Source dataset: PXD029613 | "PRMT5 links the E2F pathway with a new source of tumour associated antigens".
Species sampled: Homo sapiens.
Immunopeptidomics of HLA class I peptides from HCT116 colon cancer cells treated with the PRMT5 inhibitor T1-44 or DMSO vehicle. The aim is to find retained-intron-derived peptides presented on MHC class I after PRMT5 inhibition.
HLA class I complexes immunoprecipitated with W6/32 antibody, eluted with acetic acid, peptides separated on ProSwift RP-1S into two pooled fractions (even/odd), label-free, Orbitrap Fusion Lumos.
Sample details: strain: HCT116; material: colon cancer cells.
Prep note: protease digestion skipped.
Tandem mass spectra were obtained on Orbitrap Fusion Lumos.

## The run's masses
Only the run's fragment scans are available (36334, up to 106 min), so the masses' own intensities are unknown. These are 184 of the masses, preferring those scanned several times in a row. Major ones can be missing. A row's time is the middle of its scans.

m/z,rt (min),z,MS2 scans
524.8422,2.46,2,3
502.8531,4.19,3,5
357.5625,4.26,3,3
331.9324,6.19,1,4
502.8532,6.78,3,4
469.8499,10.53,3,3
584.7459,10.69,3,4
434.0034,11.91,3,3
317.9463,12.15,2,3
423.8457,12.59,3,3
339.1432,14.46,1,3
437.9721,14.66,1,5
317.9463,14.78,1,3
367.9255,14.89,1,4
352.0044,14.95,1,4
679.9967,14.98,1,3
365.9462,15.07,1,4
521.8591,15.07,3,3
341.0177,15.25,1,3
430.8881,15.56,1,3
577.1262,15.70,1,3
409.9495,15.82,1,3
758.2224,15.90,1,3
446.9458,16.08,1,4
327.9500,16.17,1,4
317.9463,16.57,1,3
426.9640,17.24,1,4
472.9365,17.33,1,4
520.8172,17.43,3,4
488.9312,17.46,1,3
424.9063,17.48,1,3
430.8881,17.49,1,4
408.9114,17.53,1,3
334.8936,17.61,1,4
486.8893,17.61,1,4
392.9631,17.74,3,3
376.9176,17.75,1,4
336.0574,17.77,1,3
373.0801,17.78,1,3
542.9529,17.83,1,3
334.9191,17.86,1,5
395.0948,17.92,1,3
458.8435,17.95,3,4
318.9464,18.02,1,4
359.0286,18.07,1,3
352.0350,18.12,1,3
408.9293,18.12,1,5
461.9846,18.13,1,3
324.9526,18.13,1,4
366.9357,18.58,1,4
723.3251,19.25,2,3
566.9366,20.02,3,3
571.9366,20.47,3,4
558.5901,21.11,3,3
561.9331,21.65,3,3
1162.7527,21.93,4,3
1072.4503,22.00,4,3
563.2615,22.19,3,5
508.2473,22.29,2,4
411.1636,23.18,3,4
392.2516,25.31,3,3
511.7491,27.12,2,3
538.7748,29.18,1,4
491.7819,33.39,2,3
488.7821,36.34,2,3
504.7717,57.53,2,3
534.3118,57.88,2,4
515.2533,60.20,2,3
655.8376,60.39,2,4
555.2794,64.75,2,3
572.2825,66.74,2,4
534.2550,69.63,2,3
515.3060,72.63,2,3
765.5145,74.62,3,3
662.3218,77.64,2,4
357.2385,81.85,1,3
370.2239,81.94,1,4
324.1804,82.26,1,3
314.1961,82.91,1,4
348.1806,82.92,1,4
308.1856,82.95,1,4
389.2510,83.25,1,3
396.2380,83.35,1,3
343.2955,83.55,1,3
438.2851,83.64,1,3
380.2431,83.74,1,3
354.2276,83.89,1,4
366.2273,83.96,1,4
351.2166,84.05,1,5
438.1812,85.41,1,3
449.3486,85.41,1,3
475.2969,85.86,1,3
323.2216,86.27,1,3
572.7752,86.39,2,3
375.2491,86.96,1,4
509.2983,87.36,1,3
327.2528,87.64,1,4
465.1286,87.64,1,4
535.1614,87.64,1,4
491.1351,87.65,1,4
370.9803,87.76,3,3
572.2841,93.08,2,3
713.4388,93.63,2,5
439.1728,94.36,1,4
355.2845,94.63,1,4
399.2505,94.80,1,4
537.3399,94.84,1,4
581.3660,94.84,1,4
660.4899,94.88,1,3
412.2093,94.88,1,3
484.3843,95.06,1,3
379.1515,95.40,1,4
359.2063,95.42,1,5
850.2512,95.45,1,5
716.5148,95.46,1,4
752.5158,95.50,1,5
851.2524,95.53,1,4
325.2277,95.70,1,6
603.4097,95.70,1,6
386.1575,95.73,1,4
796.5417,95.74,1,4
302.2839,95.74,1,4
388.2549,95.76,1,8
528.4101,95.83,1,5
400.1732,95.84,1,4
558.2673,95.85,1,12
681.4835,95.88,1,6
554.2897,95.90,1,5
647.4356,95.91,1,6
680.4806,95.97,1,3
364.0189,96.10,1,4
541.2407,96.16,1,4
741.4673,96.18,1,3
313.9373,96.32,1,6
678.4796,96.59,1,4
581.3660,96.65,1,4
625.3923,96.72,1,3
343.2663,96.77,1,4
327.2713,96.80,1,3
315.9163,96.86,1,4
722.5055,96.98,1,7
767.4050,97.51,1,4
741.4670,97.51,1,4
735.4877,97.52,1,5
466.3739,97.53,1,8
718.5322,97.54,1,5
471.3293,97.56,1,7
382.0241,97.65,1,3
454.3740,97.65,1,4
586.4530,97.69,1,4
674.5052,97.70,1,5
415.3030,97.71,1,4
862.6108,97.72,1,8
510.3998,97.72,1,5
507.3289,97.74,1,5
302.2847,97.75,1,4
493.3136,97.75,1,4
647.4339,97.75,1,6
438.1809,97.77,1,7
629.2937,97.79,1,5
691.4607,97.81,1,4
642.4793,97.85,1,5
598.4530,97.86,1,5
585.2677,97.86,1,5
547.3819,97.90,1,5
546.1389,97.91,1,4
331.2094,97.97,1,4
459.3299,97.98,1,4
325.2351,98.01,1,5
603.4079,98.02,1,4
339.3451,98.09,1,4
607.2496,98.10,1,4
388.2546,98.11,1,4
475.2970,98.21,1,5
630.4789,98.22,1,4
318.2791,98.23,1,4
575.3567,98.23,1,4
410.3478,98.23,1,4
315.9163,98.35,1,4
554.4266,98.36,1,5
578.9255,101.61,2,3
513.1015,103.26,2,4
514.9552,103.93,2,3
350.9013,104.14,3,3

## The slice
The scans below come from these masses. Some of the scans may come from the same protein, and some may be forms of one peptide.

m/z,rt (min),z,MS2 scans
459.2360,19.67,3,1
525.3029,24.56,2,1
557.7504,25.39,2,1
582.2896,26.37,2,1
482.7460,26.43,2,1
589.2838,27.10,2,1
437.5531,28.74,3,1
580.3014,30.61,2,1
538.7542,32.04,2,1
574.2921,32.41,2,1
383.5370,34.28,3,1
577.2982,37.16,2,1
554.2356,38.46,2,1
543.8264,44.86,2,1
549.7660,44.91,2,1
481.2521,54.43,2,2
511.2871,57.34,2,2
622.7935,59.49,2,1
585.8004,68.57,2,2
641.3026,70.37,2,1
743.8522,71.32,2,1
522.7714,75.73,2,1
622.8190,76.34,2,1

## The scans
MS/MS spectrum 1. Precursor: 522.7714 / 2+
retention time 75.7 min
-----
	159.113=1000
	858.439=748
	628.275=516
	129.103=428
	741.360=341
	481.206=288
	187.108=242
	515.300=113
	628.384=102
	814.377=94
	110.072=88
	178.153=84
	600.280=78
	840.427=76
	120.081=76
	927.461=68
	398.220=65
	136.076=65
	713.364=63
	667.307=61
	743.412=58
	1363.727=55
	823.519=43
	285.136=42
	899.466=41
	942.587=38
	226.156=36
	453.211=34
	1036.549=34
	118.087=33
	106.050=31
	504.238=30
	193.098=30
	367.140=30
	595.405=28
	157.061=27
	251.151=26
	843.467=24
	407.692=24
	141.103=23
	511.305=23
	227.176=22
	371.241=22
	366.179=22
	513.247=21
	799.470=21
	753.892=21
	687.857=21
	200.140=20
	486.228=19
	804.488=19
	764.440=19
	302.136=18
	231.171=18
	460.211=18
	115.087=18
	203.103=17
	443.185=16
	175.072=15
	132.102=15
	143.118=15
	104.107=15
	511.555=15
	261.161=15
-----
Putative peptide: SVDDIHFLV
P(correct): 99%
Protein: General transcription factor 3C polypeptide 1 (GTF3C1, Q12789)
Peak identities:
110.072 immonium H
118.087 y1
120.081 immonium F
159.113 a2
187.108 b2
231.171 y2
251.151 int IH
261.161 int FL
285.136 int HF
302.136 b3
366.179 int DIH
398.220 int IHF
407.692 b7(2+)
481.206 int DDIH
511.305 int IHFL
513.247 int DIHF
515.300 y4
628.384 y5
667.307 b6
743.412 y6
814.377 b7
840.427 y7-H2O
858.439 y7
899.466 a8
927.461 b8

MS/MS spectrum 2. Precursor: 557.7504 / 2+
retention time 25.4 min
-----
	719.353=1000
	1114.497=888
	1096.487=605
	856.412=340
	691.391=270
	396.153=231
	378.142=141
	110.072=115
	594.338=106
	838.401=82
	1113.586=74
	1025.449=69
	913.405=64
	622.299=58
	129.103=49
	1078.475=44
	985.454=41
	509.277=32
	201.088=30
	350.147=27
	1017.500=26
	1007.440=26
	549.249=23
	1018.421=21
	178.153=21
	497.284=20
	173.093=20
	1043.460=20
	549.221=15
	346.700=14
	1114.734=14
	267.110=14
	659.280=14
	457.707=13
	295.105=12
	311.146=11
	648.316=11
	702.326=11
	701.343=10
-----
Putative peptide: EEHPGSRMTA
P(correct): 99%
Protein: UBX domain-containing protein 11 (UBXN11, Q5T124)
Peak identities:
110.072 immonium H
173.093 y2-H2O
267.110 int EH
378.142 b3-H2O
396.153 b3
622.299 y6
701.343 y7-H2O
702.326 y7-NH3
719.353 y7
838.401 y8-H2O
856.412 y8
985.454 y9
1007.440 b9-H2O
1025.449 b9
1114.497 prec

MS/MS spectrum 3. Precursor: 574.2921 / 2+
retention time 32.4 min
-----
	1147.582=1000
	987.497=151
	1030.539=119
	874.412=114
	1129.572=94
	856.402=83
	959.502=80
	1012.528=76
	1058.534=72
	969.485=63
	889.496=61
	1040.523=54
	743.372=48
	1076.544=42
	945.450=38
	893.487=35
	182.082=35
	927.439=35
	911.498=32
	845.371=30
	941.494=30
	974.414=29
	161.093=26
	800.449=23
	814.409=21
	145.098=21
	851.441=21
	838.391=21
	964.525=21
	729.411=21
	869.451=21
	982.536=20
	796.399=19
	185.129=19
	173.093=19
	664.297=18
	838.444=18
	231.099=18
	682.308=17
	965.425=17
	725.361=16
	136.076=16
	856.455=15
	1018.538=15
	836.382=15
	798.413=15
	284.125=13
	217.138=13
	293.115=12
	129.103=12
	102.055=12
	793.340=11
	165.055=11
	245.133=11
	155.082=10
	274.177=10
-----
Putative peptide: EEAREKMLAA
P(correct): 99%
Protein: Large neutral amino acids transporter small subunit 1 (SLC7A5, Q01650)
Peak identities:
102.055 a1
161.093 y2
231.099 a2
274.177 y3
725.361 b6-H2O
743.372 b6
800.449 y7-H2O
856.402 b7-H2O
874.412 b7
889.496 y8
959.502 a8
969.485 b8-H2O
987.497 b8
1018.538 y9
1030.539 a9
1040.523 b9-H2O
1058.534 b9
1147.582 prec
Looks chimeric with: ATEYKNEEY (2+, m/z 573.75): b2 173.093, y1 182.082, y5 682.308, b7 836.382, y6 845.371, b8 965.425, y7 974.414

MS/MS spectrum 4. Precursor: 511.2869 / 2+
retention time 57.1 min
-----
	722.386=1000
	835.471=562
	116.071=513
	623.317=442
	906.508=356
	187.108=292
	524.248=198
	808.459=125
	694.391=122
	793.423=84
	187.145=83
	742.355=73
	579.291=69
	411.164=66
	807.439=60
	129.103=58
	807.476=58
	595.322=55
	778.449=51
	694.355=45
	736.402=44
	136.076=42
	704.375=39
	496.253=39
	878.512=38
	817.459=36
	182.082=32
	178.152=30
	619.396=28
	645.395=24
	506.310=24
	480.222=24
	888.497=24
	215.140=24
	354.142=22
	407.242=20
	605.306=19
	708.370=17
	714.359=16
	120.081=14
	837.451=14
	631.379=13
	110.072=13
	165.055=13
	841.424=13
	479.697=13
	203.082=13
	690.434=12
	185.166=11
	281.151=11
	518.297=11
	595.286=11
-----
Putative peptide: SEHGLVVIAP
P(correct): 99%
Protein: S-formylglutathione hydrolase (ESD, P10768)
Peak identities:
110.072 immonium H
116.071 y1
187.108 y2
354.142 b3
407.242 int HGLV
411.164 b4
496.253 a5
524.248 b5
595.322 a6
605.306 b6-H2O
623.317 b6
694.391 a7
704.375 b7-H2O
722.386 b7
807.476 a8
817.459 b8-H2O
835.471 b8
878.512 a9
888.497 b9-H2O
906.508 b9

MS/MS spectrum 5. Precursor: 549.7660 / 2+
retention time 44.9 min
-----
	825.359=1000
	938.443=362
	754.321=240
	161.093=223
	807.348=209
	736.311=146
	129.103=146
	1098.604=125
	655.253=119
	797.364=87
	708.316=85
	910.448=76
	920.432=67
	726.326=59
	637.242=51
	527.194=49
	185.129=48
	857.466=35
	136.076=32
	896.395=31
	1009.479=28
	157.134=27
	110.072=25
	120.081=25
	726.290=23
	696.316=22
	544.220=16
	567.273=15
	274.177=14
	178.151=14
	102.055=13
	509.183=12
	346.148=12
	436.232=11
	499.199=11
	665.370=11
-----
Putative peptide: EEMHQVAIAA
P(correct): 99%
Protein: Nuclear pore complex protein Nup85 (NUP85, Q9BW27)
Peak identities:
102.055 a1
110.072 immonium H
157.134 int AI-CO
161.093 y2
185.129 int AI
274.177 y3
436.232 int HQVA
499.199 a4
509.183 b4-H2O
527.194 b4
637.242 b5-H2O
655.253 b5
726.326 a6
736.311 b6-H2O
754.321 b6
797.364 a7
807.348 b7-H2O
825.359 b7
910.448 a8
920.432 b8-H2O
938.443 b8
1009.479 b9

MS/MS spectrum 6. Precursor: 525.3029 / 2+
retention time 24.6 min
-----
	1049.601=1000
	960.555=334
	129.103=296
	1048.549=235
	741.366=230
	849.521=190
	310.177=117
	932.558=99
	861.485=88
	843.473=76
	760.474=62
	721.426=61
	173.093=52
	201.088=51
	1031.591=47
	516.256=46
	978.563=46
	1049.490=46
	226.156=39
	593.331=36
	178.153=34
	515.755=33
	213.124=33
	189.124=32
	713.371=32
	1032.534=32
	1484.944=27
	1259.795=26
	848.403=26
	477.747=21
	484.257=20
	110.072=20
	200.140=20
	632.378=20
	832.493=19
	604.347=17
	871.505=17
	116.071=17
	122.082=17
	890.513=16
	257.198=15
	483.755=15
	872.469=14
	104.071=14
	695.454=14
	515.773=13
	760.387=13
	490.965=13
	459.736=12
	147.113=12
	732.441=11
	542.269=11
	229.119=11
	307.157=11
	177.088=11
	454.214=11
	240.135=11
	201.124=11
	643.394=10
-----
Putative peptide: AEKKFKEVA
P(correct): 99%
Protein: DnaJ homolog subfamily B member 2 (DNAJB2, P25686)
Peak identities:
173.093 a2
189.124 y2
201.088 b2
593.331 y5
604.347 b5
721.426 y6
732.441 b6
832.493 y7-NH3
843.473 b7-H2O
849.521 y7
861.485 b7
932.558 a8
960.555 b8
978.563 y8
1049.601 prec

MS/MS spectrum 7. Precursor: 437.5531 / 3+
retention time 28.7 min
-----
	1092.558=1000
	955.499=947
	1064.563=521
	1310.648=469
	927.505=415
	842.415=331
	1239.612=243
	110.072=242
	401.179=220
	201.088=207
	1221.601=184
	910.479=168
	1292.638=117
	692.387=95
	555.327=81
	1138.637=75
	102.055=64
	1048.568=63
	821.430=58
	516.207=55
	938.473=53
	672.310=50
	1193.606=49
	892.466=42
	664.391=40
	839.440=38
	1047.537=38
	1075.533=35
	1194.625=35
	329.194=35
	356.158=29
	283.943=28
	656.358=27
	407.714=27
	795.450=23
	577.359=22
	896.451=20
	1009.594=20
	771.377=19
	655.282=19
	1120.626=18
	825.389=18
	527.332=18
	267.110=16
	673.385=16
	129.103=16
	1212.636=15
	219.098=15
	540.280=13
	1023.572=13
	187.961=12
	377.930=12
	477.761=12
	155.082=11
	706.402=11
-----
Putative peptide: REDDRVAIHEA
P(correct): 99%
Protein: DNA replication licensing factor MCM5 (MCM5, P33992)
Peak identities:
102.055 immonium E
110.072 immonium H
201.088 y2-H2O
219.098 y2
267.110 int HE
356.158 y3
401.179 b3
516.207 b4
540.280 y5
655.282 b5-NH3
672.310 b5
771.377 b6
795.450 y7
825.389 b7-NH3
842.415 b7
892.466 y8-H2O
910.479 y8
927.505 a8
938.473 b8-NH3
955.499 b8
1064.563 a9
1075.533 b9-NH3
1092.558 b9
1193.606 a10
1221.601 b10
1310.648 prec

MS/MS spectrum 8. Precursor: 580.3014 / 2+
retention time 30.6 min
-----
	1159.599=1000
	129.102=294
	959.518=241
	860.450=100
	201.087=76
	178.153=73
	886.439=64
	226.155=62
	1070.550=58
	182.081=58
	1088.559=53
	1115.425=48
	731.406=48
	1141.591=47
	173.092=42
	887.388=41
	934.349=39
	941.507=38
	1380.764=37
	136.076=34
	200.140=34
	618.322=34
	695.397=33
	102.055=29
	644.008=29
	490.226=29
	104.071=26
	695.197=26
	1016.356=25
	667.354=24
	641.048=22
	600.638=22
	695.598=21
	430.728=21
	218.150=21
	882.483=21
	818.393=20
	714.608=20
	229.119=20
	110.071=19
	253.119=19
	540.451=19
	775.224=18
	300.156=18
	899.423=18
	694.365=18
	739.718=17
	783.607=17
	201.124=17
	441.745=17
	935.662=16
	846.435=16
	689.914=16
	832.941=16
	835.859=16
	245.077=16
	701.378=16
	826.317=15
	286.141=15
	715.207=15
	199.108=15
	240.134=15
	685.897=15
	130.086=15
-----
Putative peptide: AEVELKRDEA
P(correct): 99%
Protein: Calmodulin-regulated spectrin-associated protein 1 (CAMSAP1, Q5T5Y3)
Peak identities:
102.055 immonium E
173.092 a2
201.087 b2
300.156 b3
430.728 y7(2+)
490.226 y4
618.322 y5
731.406 y6
860.450 y7
941.507 b8
959.518 y8
1070.550 b9
1088.559 y9
1159.599 prec

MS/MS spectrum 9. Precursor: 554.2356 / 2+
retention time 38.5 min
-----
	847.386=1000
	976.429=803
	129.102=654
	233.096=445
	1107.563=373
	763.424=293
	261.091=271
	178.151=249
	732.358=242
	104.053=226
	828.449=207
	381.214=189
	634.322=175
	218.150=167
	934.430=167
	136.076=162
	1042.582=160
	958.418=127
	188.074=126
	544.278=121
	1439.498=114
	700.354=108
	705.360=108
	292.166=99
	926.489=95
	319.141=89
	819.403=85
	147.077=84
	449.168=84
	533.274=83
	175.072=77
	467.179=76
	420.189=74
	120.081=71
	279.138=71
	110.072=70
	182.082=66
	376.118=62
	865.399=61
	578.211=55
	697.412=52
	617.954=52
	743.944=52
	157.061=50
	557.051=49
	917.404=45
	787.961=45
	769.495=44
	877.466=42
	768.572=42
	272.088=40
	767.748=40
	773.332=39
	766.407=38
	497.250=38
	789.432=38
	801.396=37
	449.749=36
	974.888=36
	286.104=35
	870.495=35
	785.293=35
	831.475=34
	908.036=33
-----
Putative peptide: MEDSTYYKA
P(correct): 99%
Protein: Focal adhesion kinase 1 (PTK2, Q05397)
Peak identities:
104.053 immonium M
136.076 immonium Y
218.150 y2
233.096 a2
261.091 b2
292.166 int YK
376.118 b3
381.214 y3
467.179 int DSTY
544.278 y4
732.358 y6
847.386 y7
958.418 y8-H2O
976.429 y8
Looks chimeric with: SSDNATLTHY (2+, m/z 554.75): b2 175.072, y1 182.082, y2 319.141, y3 420.189, y4 533.274, y5 634.322, y6 705.360, y7 819.403, y8 934.430

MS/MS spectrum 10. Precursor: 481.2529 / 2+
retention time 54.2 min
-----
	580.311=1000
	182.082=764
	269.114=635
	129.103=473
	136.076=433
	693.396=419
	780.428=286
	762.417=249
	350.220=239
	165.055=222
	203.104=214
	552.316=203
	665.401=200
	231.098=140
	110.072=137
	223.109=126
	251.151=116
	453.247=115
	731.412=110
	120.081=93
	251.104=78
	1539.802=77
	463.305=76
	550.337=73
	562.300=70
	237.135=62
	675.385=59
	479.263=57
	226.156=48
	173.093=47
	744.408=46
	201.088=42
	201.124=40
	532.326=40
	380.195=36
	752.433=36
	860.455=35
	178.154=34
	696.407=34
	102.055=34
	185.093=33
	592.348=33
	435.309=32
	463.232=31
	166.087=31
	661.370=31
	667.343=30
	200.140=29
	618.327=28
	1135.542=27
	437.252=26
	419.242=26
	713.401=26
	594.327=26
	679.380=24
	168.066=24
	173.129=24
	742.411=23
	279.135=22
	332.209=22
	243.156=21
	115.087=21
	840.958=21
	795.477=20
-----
Putative peptide: TELHVISY
P(correct): 99%
Protein: E3 ubiquitin-protein ligase RNF213 (RNF213, Q63HN8)
Peak identities:
102.055 immonium E
110.072 immonium H
136.076 immonium Y
173.129 int IS-CO
182.082 y1
201.124 int IS
203.104 a2
231.098 b2
237.135 int HV
251.104 y2-H2O
251.151 int LH
269.114 y2
350.220 int LHV
380.195 int ELH
437.252 int HVIS
463.232 b4-H2O
463.305 int LHVI
479.263 int ELHV
552.316 a5
562.300 b5-H2O
580.311 b5
618.327 y5
665.401 a6
675.385 b6-H2O
693.396 b6
713.401 y6-H2O
731.412 y6
752.433 a7
762.417 b7-H2O
780.428 b7
860.455 y7

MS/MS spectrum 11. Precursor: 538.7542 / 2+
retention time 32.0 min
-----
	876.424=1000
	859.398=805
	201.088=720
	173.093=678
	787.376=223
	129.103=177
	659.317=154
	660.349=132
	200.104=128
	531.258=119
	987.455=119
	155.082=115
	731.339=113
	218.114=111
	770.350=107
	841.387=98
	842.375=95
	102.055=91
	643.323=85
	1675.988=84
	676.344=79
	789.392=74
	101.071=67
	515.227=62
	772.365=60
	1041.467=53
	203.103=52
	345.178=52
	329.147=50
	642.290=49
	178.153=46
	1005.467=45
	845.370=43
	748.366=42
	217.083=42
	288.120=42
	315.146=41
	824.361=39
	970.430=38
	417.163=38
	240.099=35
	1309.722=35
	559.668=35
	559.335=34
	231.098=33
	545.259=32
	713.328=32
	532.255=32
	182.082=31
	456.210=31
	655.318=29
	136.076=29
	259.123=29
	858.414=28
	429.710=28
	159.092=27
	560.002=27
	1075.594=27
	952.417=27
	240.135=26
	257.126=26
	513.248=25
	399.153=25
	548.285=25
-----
Putative peptide: AESEKWQQA
P(correct): 99%
Protein: 26S proteasome non-ATPase regulatory subunit 12 (PSMD12, O00232)
Peak identities:
101.071 immonium Q
102.055 immonium E
159.092 immonium W
173.093 a2
200.104 y2-H2O
201.088 b2
217.083 int ES
218.114 y2
257.126 int QQ
288.120 b3
315.146 int WQ
329.147 y3-NH3
345.178 int SEK
399.153 b4-H2O
417.163 b4
429.710 y7-H2O(2+)
515.227 y4-NH3
531.258 int SEKW
532.255 y4
545.259 b5
643.323 y5-NH3
660.349 y5
713.328 b6-H2O
731.339 b6
772.365 y6-NH3
789.392 y6
841.387 b7-H2O
842.375 b7-NH3
858.414 y7-H2O
859.398 b7
876.424 y7
970.430 b8-NH3
987.455 b8
1005.467 y8

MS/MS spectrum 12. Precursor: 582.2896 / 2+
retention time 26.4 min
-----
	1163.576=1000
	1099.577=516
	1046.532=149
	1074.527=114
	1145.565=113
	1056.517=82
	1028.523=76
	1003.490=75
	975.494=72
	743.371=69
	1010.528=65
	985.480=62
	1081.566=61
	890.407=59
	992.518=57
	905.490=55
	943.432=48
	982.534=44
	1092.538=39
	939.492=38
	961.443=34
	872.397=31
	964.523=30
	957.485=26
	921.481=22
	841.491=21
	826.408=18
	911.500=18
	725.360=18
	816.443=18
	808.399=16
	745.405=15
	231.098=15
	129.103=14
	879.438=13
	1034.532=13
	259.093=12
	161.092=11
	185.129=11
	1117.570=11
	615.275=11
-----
Against scan 3, this peptide measures about 15.99 Da heavier. Recurring here: scan 3's b6 and y2. Shifted by that mass: scan 3's b7 to 890.407, b8 to 1003.490, b9 to 1074.527, y8 to 905.490, y9 to 1034.532.
Putative peptide: EEAREKM(ox)LAA
P(correct): 99%
Protein: Large neutral amino acids transporter small subunit 1 (SLC7A5, Q01650)
Peak identities:
161.092 y2
231.098 a2
259.093 b2
615.275 b5
725.360 b6-H2O
743.371 b6
816.443 y7-H2O
826.408 b7-CH4SO
841.491 y8-CH4SO
872.397 b7-H2O
890.407 b7
905.490 y8
939.492 b8-CH4SO
975.494 a8
985.480 b8-H2O
1003.490 b8
1010.528 b9-CH4SO
1034.532 y9
1046.532 a9
1056.517 b9-H2O
1074.527 b9
1163.576 prec

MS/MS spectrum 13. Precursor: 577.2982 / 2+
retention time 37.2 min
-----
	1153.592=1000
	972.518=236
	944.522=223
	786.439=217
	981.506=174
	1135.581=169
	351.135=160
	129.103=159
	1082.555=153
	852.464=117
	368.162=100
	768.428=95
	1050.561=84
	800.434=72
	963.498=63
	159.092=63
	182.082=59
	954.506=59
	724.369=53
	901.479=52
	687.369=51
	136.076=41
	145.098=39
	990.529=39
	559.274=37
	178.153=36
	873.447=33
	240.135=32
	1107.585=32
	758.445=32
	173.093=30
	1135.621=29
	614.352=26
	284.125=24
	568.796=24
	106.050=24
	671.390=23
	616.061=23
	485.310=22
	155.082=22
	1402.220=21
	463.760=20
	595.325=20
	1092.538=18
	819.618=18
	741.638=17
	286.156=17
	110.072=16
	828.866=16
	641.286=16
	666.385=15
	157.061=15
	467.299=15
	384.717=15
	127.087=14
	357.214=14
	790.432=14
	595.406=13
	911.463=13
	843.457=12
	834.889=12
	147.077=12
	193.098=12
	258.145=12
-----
Putative peptide: ATEKEKVWY
P(correct): 99%
Protein: ATP-dependent RNA helicase DDX1 (DDX1, Q92499)
Peak identities:
136.076 immonium Y
145.098 a2
155.082 b2-H2O
159.092 immonium W
173.093 b2
182.082 y1
284.125 b3-H2O
357.214 int EKV
368.162 y2
384.717 b7-H2O(2+)
485.310 int KEKV
559.274 b5
595.325 y4
687.369 b6
724.369 y5
758.445 a7
768.428 b7-H2O
786.439 b7
852.464 y6
944.522 a8
954.506 b8-H2O
963.498 y7-H2O
972.518 b8
981.506 y7
1082.555 y8
1153.592 prec

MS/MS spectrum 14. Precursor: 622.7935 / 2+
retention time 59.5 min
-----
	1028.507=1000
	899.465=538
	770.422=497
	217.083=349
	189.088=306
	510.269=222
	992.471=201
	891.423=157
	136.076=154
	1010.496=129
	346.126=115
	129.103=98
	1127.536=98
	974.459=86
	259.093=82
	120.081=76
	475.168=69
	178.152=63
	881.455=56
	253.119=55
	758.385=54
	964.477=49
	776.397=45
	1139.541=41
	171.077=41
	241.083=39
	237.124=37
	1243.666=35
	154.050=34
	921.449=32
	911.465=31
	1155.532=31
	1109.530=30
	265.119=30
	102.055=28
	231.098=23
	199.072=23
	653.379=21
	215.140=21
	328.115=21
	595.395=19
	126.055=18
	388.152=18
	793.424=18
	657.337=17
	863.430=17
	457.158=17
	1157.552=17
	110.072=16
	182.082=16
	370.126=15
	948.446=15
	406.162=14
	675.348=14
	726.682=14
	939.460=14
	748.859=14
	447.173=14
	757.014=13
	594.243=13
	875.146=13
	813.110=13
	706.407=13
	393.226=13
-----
Putative peptide: SEEEFLRTYA
P(correct): 99%
Protein: Beta-catenin-interacting protein 1 (CTNNBIP1, Q9NSA3)
Peak identities:
102.055 immonium E
120.081 immonium F
136.076 immonium Y
189.088 a2
199.072 b2-H2O
217.083 b2
231.098 int EE-CO
237.124 int TY-CO
241.083 int EE-H2O
253.119 y2
259.093 int EE
265.119 int TY
328.115 b3-H2O
346.126 b3
388.152 int EEF-H2O
406.162 int EEF
447.173 a4
457.158 b4-H2O
475.168 b4
510.269 y4
770.422 y6
863.430 a7
881.455 y7-H2O
891.423 b7
899.465 y7
964.477 a8
974.459 b8-H2O
992.471 b8
1010.496 y8-H2O
1028.507 y8
1127.536 a9
1139.541 y9-H2O
1155.532 b9
1157.552 y9

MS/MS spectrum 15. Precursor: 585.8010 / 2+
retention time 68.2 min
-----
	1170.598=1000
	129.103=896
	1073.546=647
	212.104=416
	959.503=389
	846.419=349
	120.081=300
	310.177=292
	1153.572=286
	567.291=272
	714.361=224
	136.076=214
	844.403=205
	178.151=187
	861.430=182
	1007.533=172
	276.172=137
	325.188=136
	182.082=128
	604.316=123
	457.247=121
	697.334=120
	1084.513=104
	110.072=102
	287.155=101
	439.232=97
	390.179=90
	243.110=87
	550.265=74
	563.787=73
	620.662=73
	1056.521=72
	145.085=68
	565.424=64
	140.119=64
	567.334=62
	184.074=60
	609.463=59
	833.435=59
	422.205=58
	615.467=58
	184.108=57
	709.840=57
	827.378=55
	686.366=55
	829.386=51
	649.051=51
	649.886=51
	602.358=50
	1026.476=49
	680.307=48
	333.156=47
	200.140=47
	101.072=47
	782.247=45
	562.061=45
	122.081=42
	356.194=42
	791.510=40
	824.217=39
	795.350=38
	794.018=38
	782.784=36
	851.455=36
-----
Putative peptide: PNINQFFKY
P(correct): 99%
Protein: NADH-ubiquinone oxidoreductase chain 5 (MT-ND5, P03915)
Peak identities:
101.072 immonium Q
120.081 immonium F
136.076 immonium Y
182.082 y1
184.108 a2
212.104 b2
243.110 int NQ
276.172 int FK
310.177 y2
325.188 b3
356.194 int INQ
390.179 int NQF
422.205 b4-NH3
439.232 b4
457.247 y3
550.265 b5-NH3
567.291 b5
604.316 y4
686.366 a6
697.334 b6-NH3
714.361 b6
829.386 y6-NH3
833.435 a7
844.403 b7-NH3
846.419 y6
861.430 b7
959.503 y7
1056.521 y8-NH3
1073.546 y8
1170.598 prec

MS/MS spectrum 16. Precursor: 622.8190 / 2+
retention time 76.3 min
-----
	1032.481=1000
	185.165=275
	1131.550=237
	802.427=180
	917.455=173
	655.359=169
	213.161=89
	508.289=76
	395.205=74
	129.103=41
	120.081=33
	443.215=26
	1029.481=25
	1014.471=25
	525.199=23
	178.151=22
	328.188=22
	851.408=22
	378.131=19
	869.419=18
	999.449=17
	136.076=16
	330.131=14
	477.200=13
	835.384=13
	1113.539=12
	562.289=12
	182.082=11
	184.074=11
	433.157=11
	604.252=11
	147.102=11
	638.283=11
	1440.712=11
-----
Putative peptide: IVDDFFIGRY
P(correct): 99%
Protein: Transmembrane protein 218 (TMEM218, A2RU14)
Peak identities:
120.081 immonium F
136.076 immonium Y
182.082 y1
185.165 a2
213.161 b2
328.188 b3
330.131 int VDD
378.131 int DDF
395.205 y3
443.215 b4
477.200 int VDDF
508.289 y4
525.199 int DDFF
655.359 y5
802.427 y6
917.455 y7
1014.471 y8-H2O
1032.481 y8
1113.539 y9-H2O
1131.550 y9

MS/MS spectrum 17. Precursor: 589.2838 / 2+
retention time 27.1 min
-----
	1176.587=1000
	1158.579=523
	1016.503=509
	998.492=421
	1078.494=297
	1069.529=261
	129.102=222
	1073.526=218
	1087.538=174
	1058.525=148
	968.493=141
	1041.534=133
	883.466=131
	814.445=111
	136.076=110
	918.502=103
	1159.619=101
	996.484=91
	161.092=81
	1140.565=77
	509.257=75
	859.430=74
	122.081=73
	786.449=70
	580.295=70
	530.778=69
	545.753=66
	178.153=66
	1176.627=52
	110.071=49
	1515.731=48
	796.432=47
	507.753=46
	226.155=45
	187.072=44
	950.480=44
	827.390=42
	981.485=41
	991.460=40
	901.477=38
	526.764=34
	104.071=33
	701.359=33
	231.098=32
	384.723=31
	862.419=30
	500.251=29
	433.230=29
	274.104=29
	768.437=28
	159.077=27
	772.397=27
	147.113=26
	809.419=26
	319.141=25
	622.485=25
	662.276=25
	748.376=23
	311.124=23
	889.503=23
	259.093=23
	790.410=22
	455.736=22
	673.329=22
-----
Putative peptide: VSENSRVSHY
P(correct): 90%
Protein: Crk-like protein (CRKL, P46109) (or a close relative)
Peak identities:
110.071 immonium H
136.076 immonium Y
319.141 y2
673.329 b6
748.376 y6
772.397 b7
859.430 b8
862.419 y7
968.493 a9
991.460 y8
996.484 b9
1078.494 y9

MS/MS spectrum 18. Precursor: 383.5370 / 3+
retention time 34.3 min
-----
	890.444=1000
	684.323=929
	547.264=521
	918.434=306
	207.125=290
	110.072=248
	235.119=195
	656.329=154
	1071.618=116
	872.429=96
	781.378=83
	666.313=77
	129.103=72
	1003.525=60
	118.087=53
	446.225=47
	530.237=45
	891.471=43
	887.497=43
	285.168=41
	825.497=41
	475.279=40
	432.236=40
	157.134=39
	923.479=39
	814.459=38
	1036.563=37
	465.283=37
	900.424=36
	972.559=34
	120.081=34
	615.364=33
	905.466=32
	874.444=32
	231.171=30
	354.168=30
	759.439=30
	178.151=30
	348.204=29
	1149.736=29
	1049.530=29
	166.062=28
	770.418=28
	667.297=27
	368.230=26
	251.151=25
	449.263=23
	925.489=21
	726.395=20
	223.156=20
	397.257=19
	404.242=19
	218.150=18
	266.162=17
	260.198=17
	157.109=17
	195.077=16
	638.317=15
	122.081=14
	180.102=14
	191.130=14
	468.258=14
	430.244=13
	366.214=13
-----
Putative peptide: RQFDHPHIV
P(correct): 99%
Protein: Focal adhesion kinase 1 (PTK2, Q05397)
Peak identities:
110.072 immonium H
118.087 y1
120.081 immonium F
207.125 int HP-CO
223.156 int HI-CO
231.171 y2
235.119 int HP
251.151 int HI
285.168 b2
348.204 int PHI
368.230 y3
404.242 a3
432.236 b3
465.283 y4
530.237 b4-NH3
547.264 b4
656.329 a5
666.313 b5-H2O
667.297 b5-NH3
684.323 b5
781.378 b6
890.444 a7
900.424 b7-H2O
918.434 b7

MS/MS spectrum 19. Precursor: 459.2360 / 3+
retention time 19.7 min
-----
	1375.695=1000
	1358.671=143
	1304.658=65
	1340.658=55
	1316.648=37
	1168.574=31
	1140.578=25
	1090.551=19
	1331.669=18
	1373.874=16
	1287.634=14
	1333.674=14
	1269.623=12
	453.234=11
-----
Putative peptide: RESREHRPHTA
P(correct): 60%
Protein: Tripartite motif-containing protein 26 (TRIM26, Q12899), if the peptide is right
Peak identities:
453.234 prec-H2O(3+)
1090.551 y9
1168.574 b9-NH3
1269.623 b10-NH3
1375.695 prec

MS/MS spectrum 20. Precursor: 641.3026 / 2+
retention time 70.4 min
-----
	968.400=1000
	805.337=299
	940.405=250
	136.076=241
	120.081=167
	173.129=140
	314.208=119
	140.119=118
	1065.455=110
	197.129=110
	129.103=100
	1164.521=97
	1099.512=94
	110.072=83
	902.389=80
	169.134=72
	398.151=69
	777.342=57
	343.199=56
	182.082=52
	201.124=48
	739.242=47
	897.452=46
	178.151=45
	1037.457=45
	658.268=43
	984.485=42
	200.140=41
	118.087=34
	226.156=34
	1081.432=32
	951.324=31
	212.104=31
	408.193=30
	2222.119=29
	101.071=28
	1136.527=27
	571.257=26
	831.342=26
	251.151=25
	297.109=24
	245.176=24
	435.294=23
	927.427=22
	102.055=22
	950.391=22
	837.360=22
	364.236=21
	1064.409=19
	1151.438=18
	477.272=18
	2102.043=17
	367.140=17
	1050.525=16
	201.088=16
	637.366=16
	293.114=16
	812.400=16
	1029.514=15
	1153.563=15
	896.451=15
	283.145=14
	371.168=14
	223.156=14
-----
Putative peptide: MEHPYFYPVV
P(correct): 99%
Protein: Casein kinase II subunit alpha' (CSNK2A2, P19784)
Peak identities:
102.055 immonium E
110.072 immonium H
118.087 y1
120.081 immonium F
136.076 immonium Y
169.134 int PV-CO
197.129 int PV
314.208 y3
398.151 b3
408.193 int PYF
477.272 y4
571.257 int PYFY
658.268 b5
777.342 a6
805.337 b6
940.405 a7
950.391 b7-H2O
968.400 b7
1037.457 a8
1065.455 b8
1136.527 a9
1164.521 b9

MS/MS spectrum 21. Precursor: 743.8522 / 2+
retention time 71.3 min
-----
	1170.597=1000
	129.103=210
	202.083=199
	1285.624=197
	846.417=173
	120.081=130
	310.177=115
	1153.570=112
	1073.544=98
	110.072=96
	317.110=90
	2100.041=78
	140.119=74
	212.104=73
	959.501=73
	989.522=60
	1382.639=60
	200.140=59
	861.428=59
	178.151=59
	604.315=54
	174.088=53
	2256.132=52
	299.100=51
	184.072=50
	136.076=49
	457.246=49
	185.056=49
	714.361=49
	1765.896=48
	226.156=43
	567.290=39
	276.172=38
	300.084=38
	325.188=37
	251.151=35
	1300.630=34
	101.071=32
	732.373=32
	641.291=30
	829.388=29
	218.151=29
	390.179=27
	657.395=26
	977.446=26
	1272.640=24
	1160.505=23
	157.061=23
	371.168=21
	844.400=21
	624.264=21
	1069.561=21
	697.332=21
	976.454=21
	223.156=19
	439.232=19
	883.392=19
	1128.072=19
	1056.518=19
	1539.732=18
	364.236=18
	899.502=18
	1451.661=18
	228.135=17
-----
Compared with scan 15, the neutral mass is about 316.10 Da heavier. Shared peaks include scan 15's y2, y3, y4, y6, y7 and y8. Moved by the same mass: scan 15's b3 to 641.291 (b6 here), b5 to 883.392 (b8 here).
Putative peptide: NSDPNINQFFKY
P(correct): 99%
Protein: NADH-ubiquinone oxidoreductase chain 5 (MT-ND5, P03915)
Peak identities:
101.071 immonium Q
120.081 immonium F
136.076 immonium Y
174.088 a2
184.072 b2-H2O
185.056 b2-NH3
200.140 int NI-CO
202.083 b2
212.104 int PN
228.135 int NI
276.172 int FK
299.100 b3-H2O
300.084 b3-NH3
310.177 y2
317.110 b3
325.188 int PNI
390.179 int NQF
439.232 y3-H2O
457.246 y3
567.290 int PNINQ
604.315 y4
624.264 b6-NH3
641.291 b6
714.361 int PNINQF
732.373 y5
829.388 y6-NH3
846.417 y6
883.392 b8
959.501 y7
1056.518 y8-NH3
1073.544 y8
1153.570 y9-NH3
1160.505 b10-NH3
1170.597 y9
1285.624 y10

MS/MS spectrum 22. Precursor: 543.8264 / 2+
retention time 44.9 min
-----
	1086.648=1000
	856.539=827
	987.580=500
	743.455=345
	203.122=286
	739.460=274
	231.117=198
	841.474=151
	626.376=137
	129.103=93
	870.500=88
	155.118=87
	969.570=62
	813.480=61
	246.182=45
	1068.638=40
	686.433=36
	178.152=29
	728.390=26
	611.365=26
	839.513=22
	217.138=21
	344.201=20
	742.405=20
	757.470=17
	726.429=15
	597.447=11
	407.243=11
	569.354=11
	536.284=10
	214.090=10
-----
Putative peptide: VMLGGRNIKV
P(correct): 99%
Protein: Poly(U)-binding-splicing factor PUF60 (PUF60, Q9UHX1)
Peak identities:
203.122 a2
231.117 b2
246.182 y2
344.201 b3
686.433 y6
726.429 y7-NH3
728.390 b7
743.455 y7
813.480 a8
839.513 y8-NH3
841.474 b8
856.539 y8
969.570 b9
987.580 y9
1086.648 prec

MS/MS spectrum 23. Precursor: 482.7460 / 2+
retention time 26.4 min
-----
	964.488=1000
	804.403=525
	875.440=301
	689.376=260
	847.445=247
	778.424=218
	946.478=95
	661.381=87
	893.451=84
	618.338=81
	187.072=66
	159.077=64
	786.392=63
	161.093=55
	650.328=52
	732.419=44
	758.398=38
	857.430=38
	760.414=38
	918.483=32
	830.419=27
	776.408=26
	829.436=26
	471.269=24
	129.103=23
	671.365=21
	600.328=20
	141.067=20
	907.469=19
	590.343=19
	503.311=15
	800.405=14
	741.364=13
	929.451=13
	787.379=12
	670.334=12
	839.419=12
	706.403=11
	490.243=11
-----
Putative peptide: GEKRFADAA
P(correct): 99%
Protein: Nuclear pore complex protein Nup85 (NUP85, Q9BW27)
Peak identities:
159.077 a2
161.093 y2
187.072 b2
471.269 b4
490.243 int RFAD
503.311 int KRFA
590.343 a5
600.328 b5-H2O
618.338 b5
650.328 y6
661.381 a6
671.365 b6-H2O
689.376 b6
760.414 y7-H2O
776.408 a7
778.424 y7
786.392 b7-H2O
787.379 b7-NH3
804.403 b7
847.445 a8
857.430 b8-H2O
875.440 b8
907.469 y8
964.488 prec

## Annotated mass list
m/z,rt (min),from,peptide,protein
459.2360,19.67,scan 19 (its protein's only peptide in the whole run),RESREHRPHTA (uncertain),"TRIM26, if the peptide is right (rests on one peptide)"
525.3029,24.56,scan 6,AEKKFKEVA,DNAJB2
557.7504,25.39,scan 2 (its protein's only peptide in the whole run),EEHPGSRMTA,UBXN11 (rests on one peptide)
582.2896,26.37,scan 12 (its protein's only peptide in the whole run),EEAREKM(ox)LAA,SLC7A5 (rests on one peptide)
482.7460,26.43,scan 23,GEKRFADAA,NUP85
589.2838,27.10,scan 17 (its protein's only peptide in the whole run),VSENSRVSHY,CRKL (or a close relative) (rests on one peptide)
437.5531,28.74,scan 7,REDDRVAIHEA,MCM5
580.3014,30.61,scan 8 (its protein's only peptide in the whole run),AEVELKRDEA,CAMSAP1 (rests on one peptide)
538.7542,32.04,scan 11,AESEKWQQA,PSMD12
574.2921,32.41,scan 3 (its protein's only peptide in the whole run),EEAREKMLAA,SLC7A5 (rests on one peptide)
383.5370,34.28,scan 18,RQFDHPHIV,PTK2
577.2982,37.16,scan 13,ATEKEKVWY,DDX1
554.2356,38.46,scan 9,MEDSTYYKA,PTK2
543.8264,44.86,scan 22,VMLGGRNIKV,PUF60
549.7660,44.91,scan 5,EEMHQVAIAA,NUP85
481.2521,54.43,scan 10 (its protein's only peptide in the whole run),TELHVISY,RNF213 (rests on one peptide)
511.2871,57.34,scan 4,SEHGLVVIAP,ESD
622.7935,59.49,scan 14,SEEEFLRTYA,CTNNBIP1
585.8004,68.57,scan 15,PNINQFFKY,MT-ND5
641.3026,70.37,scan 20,MEHPYFYPVV,CSNK2A2
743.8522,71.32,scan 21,NSDPNINQFFKY,MT-ND5
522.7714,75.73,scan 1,SVDDIHFLV,GTF3C1
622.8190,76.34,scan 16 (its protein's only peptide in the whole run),IVDDFFIGRY,TMEM218 (rests on one peptide)

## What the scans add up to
- Scans 5 and 23: 2 peptides of Nuclear pore complex protein Nup85 (NUP85, Q9BW27). These scans cover residues 114-123 and 549-557 of its 656 residues.
- Scans 9 and 18: 2 peptides of Focal adhesion kinase 1 (PTK2, Q05397). These scans cover residues 476-484 and 571-579 of its 1052 residues.
- Scans 15 and 21: 2 peptides of NADH-ubiquinone oxidoreductase chain 5 (MT-ND5, P03915). These scans cover residues 109-120 of its 603 residues.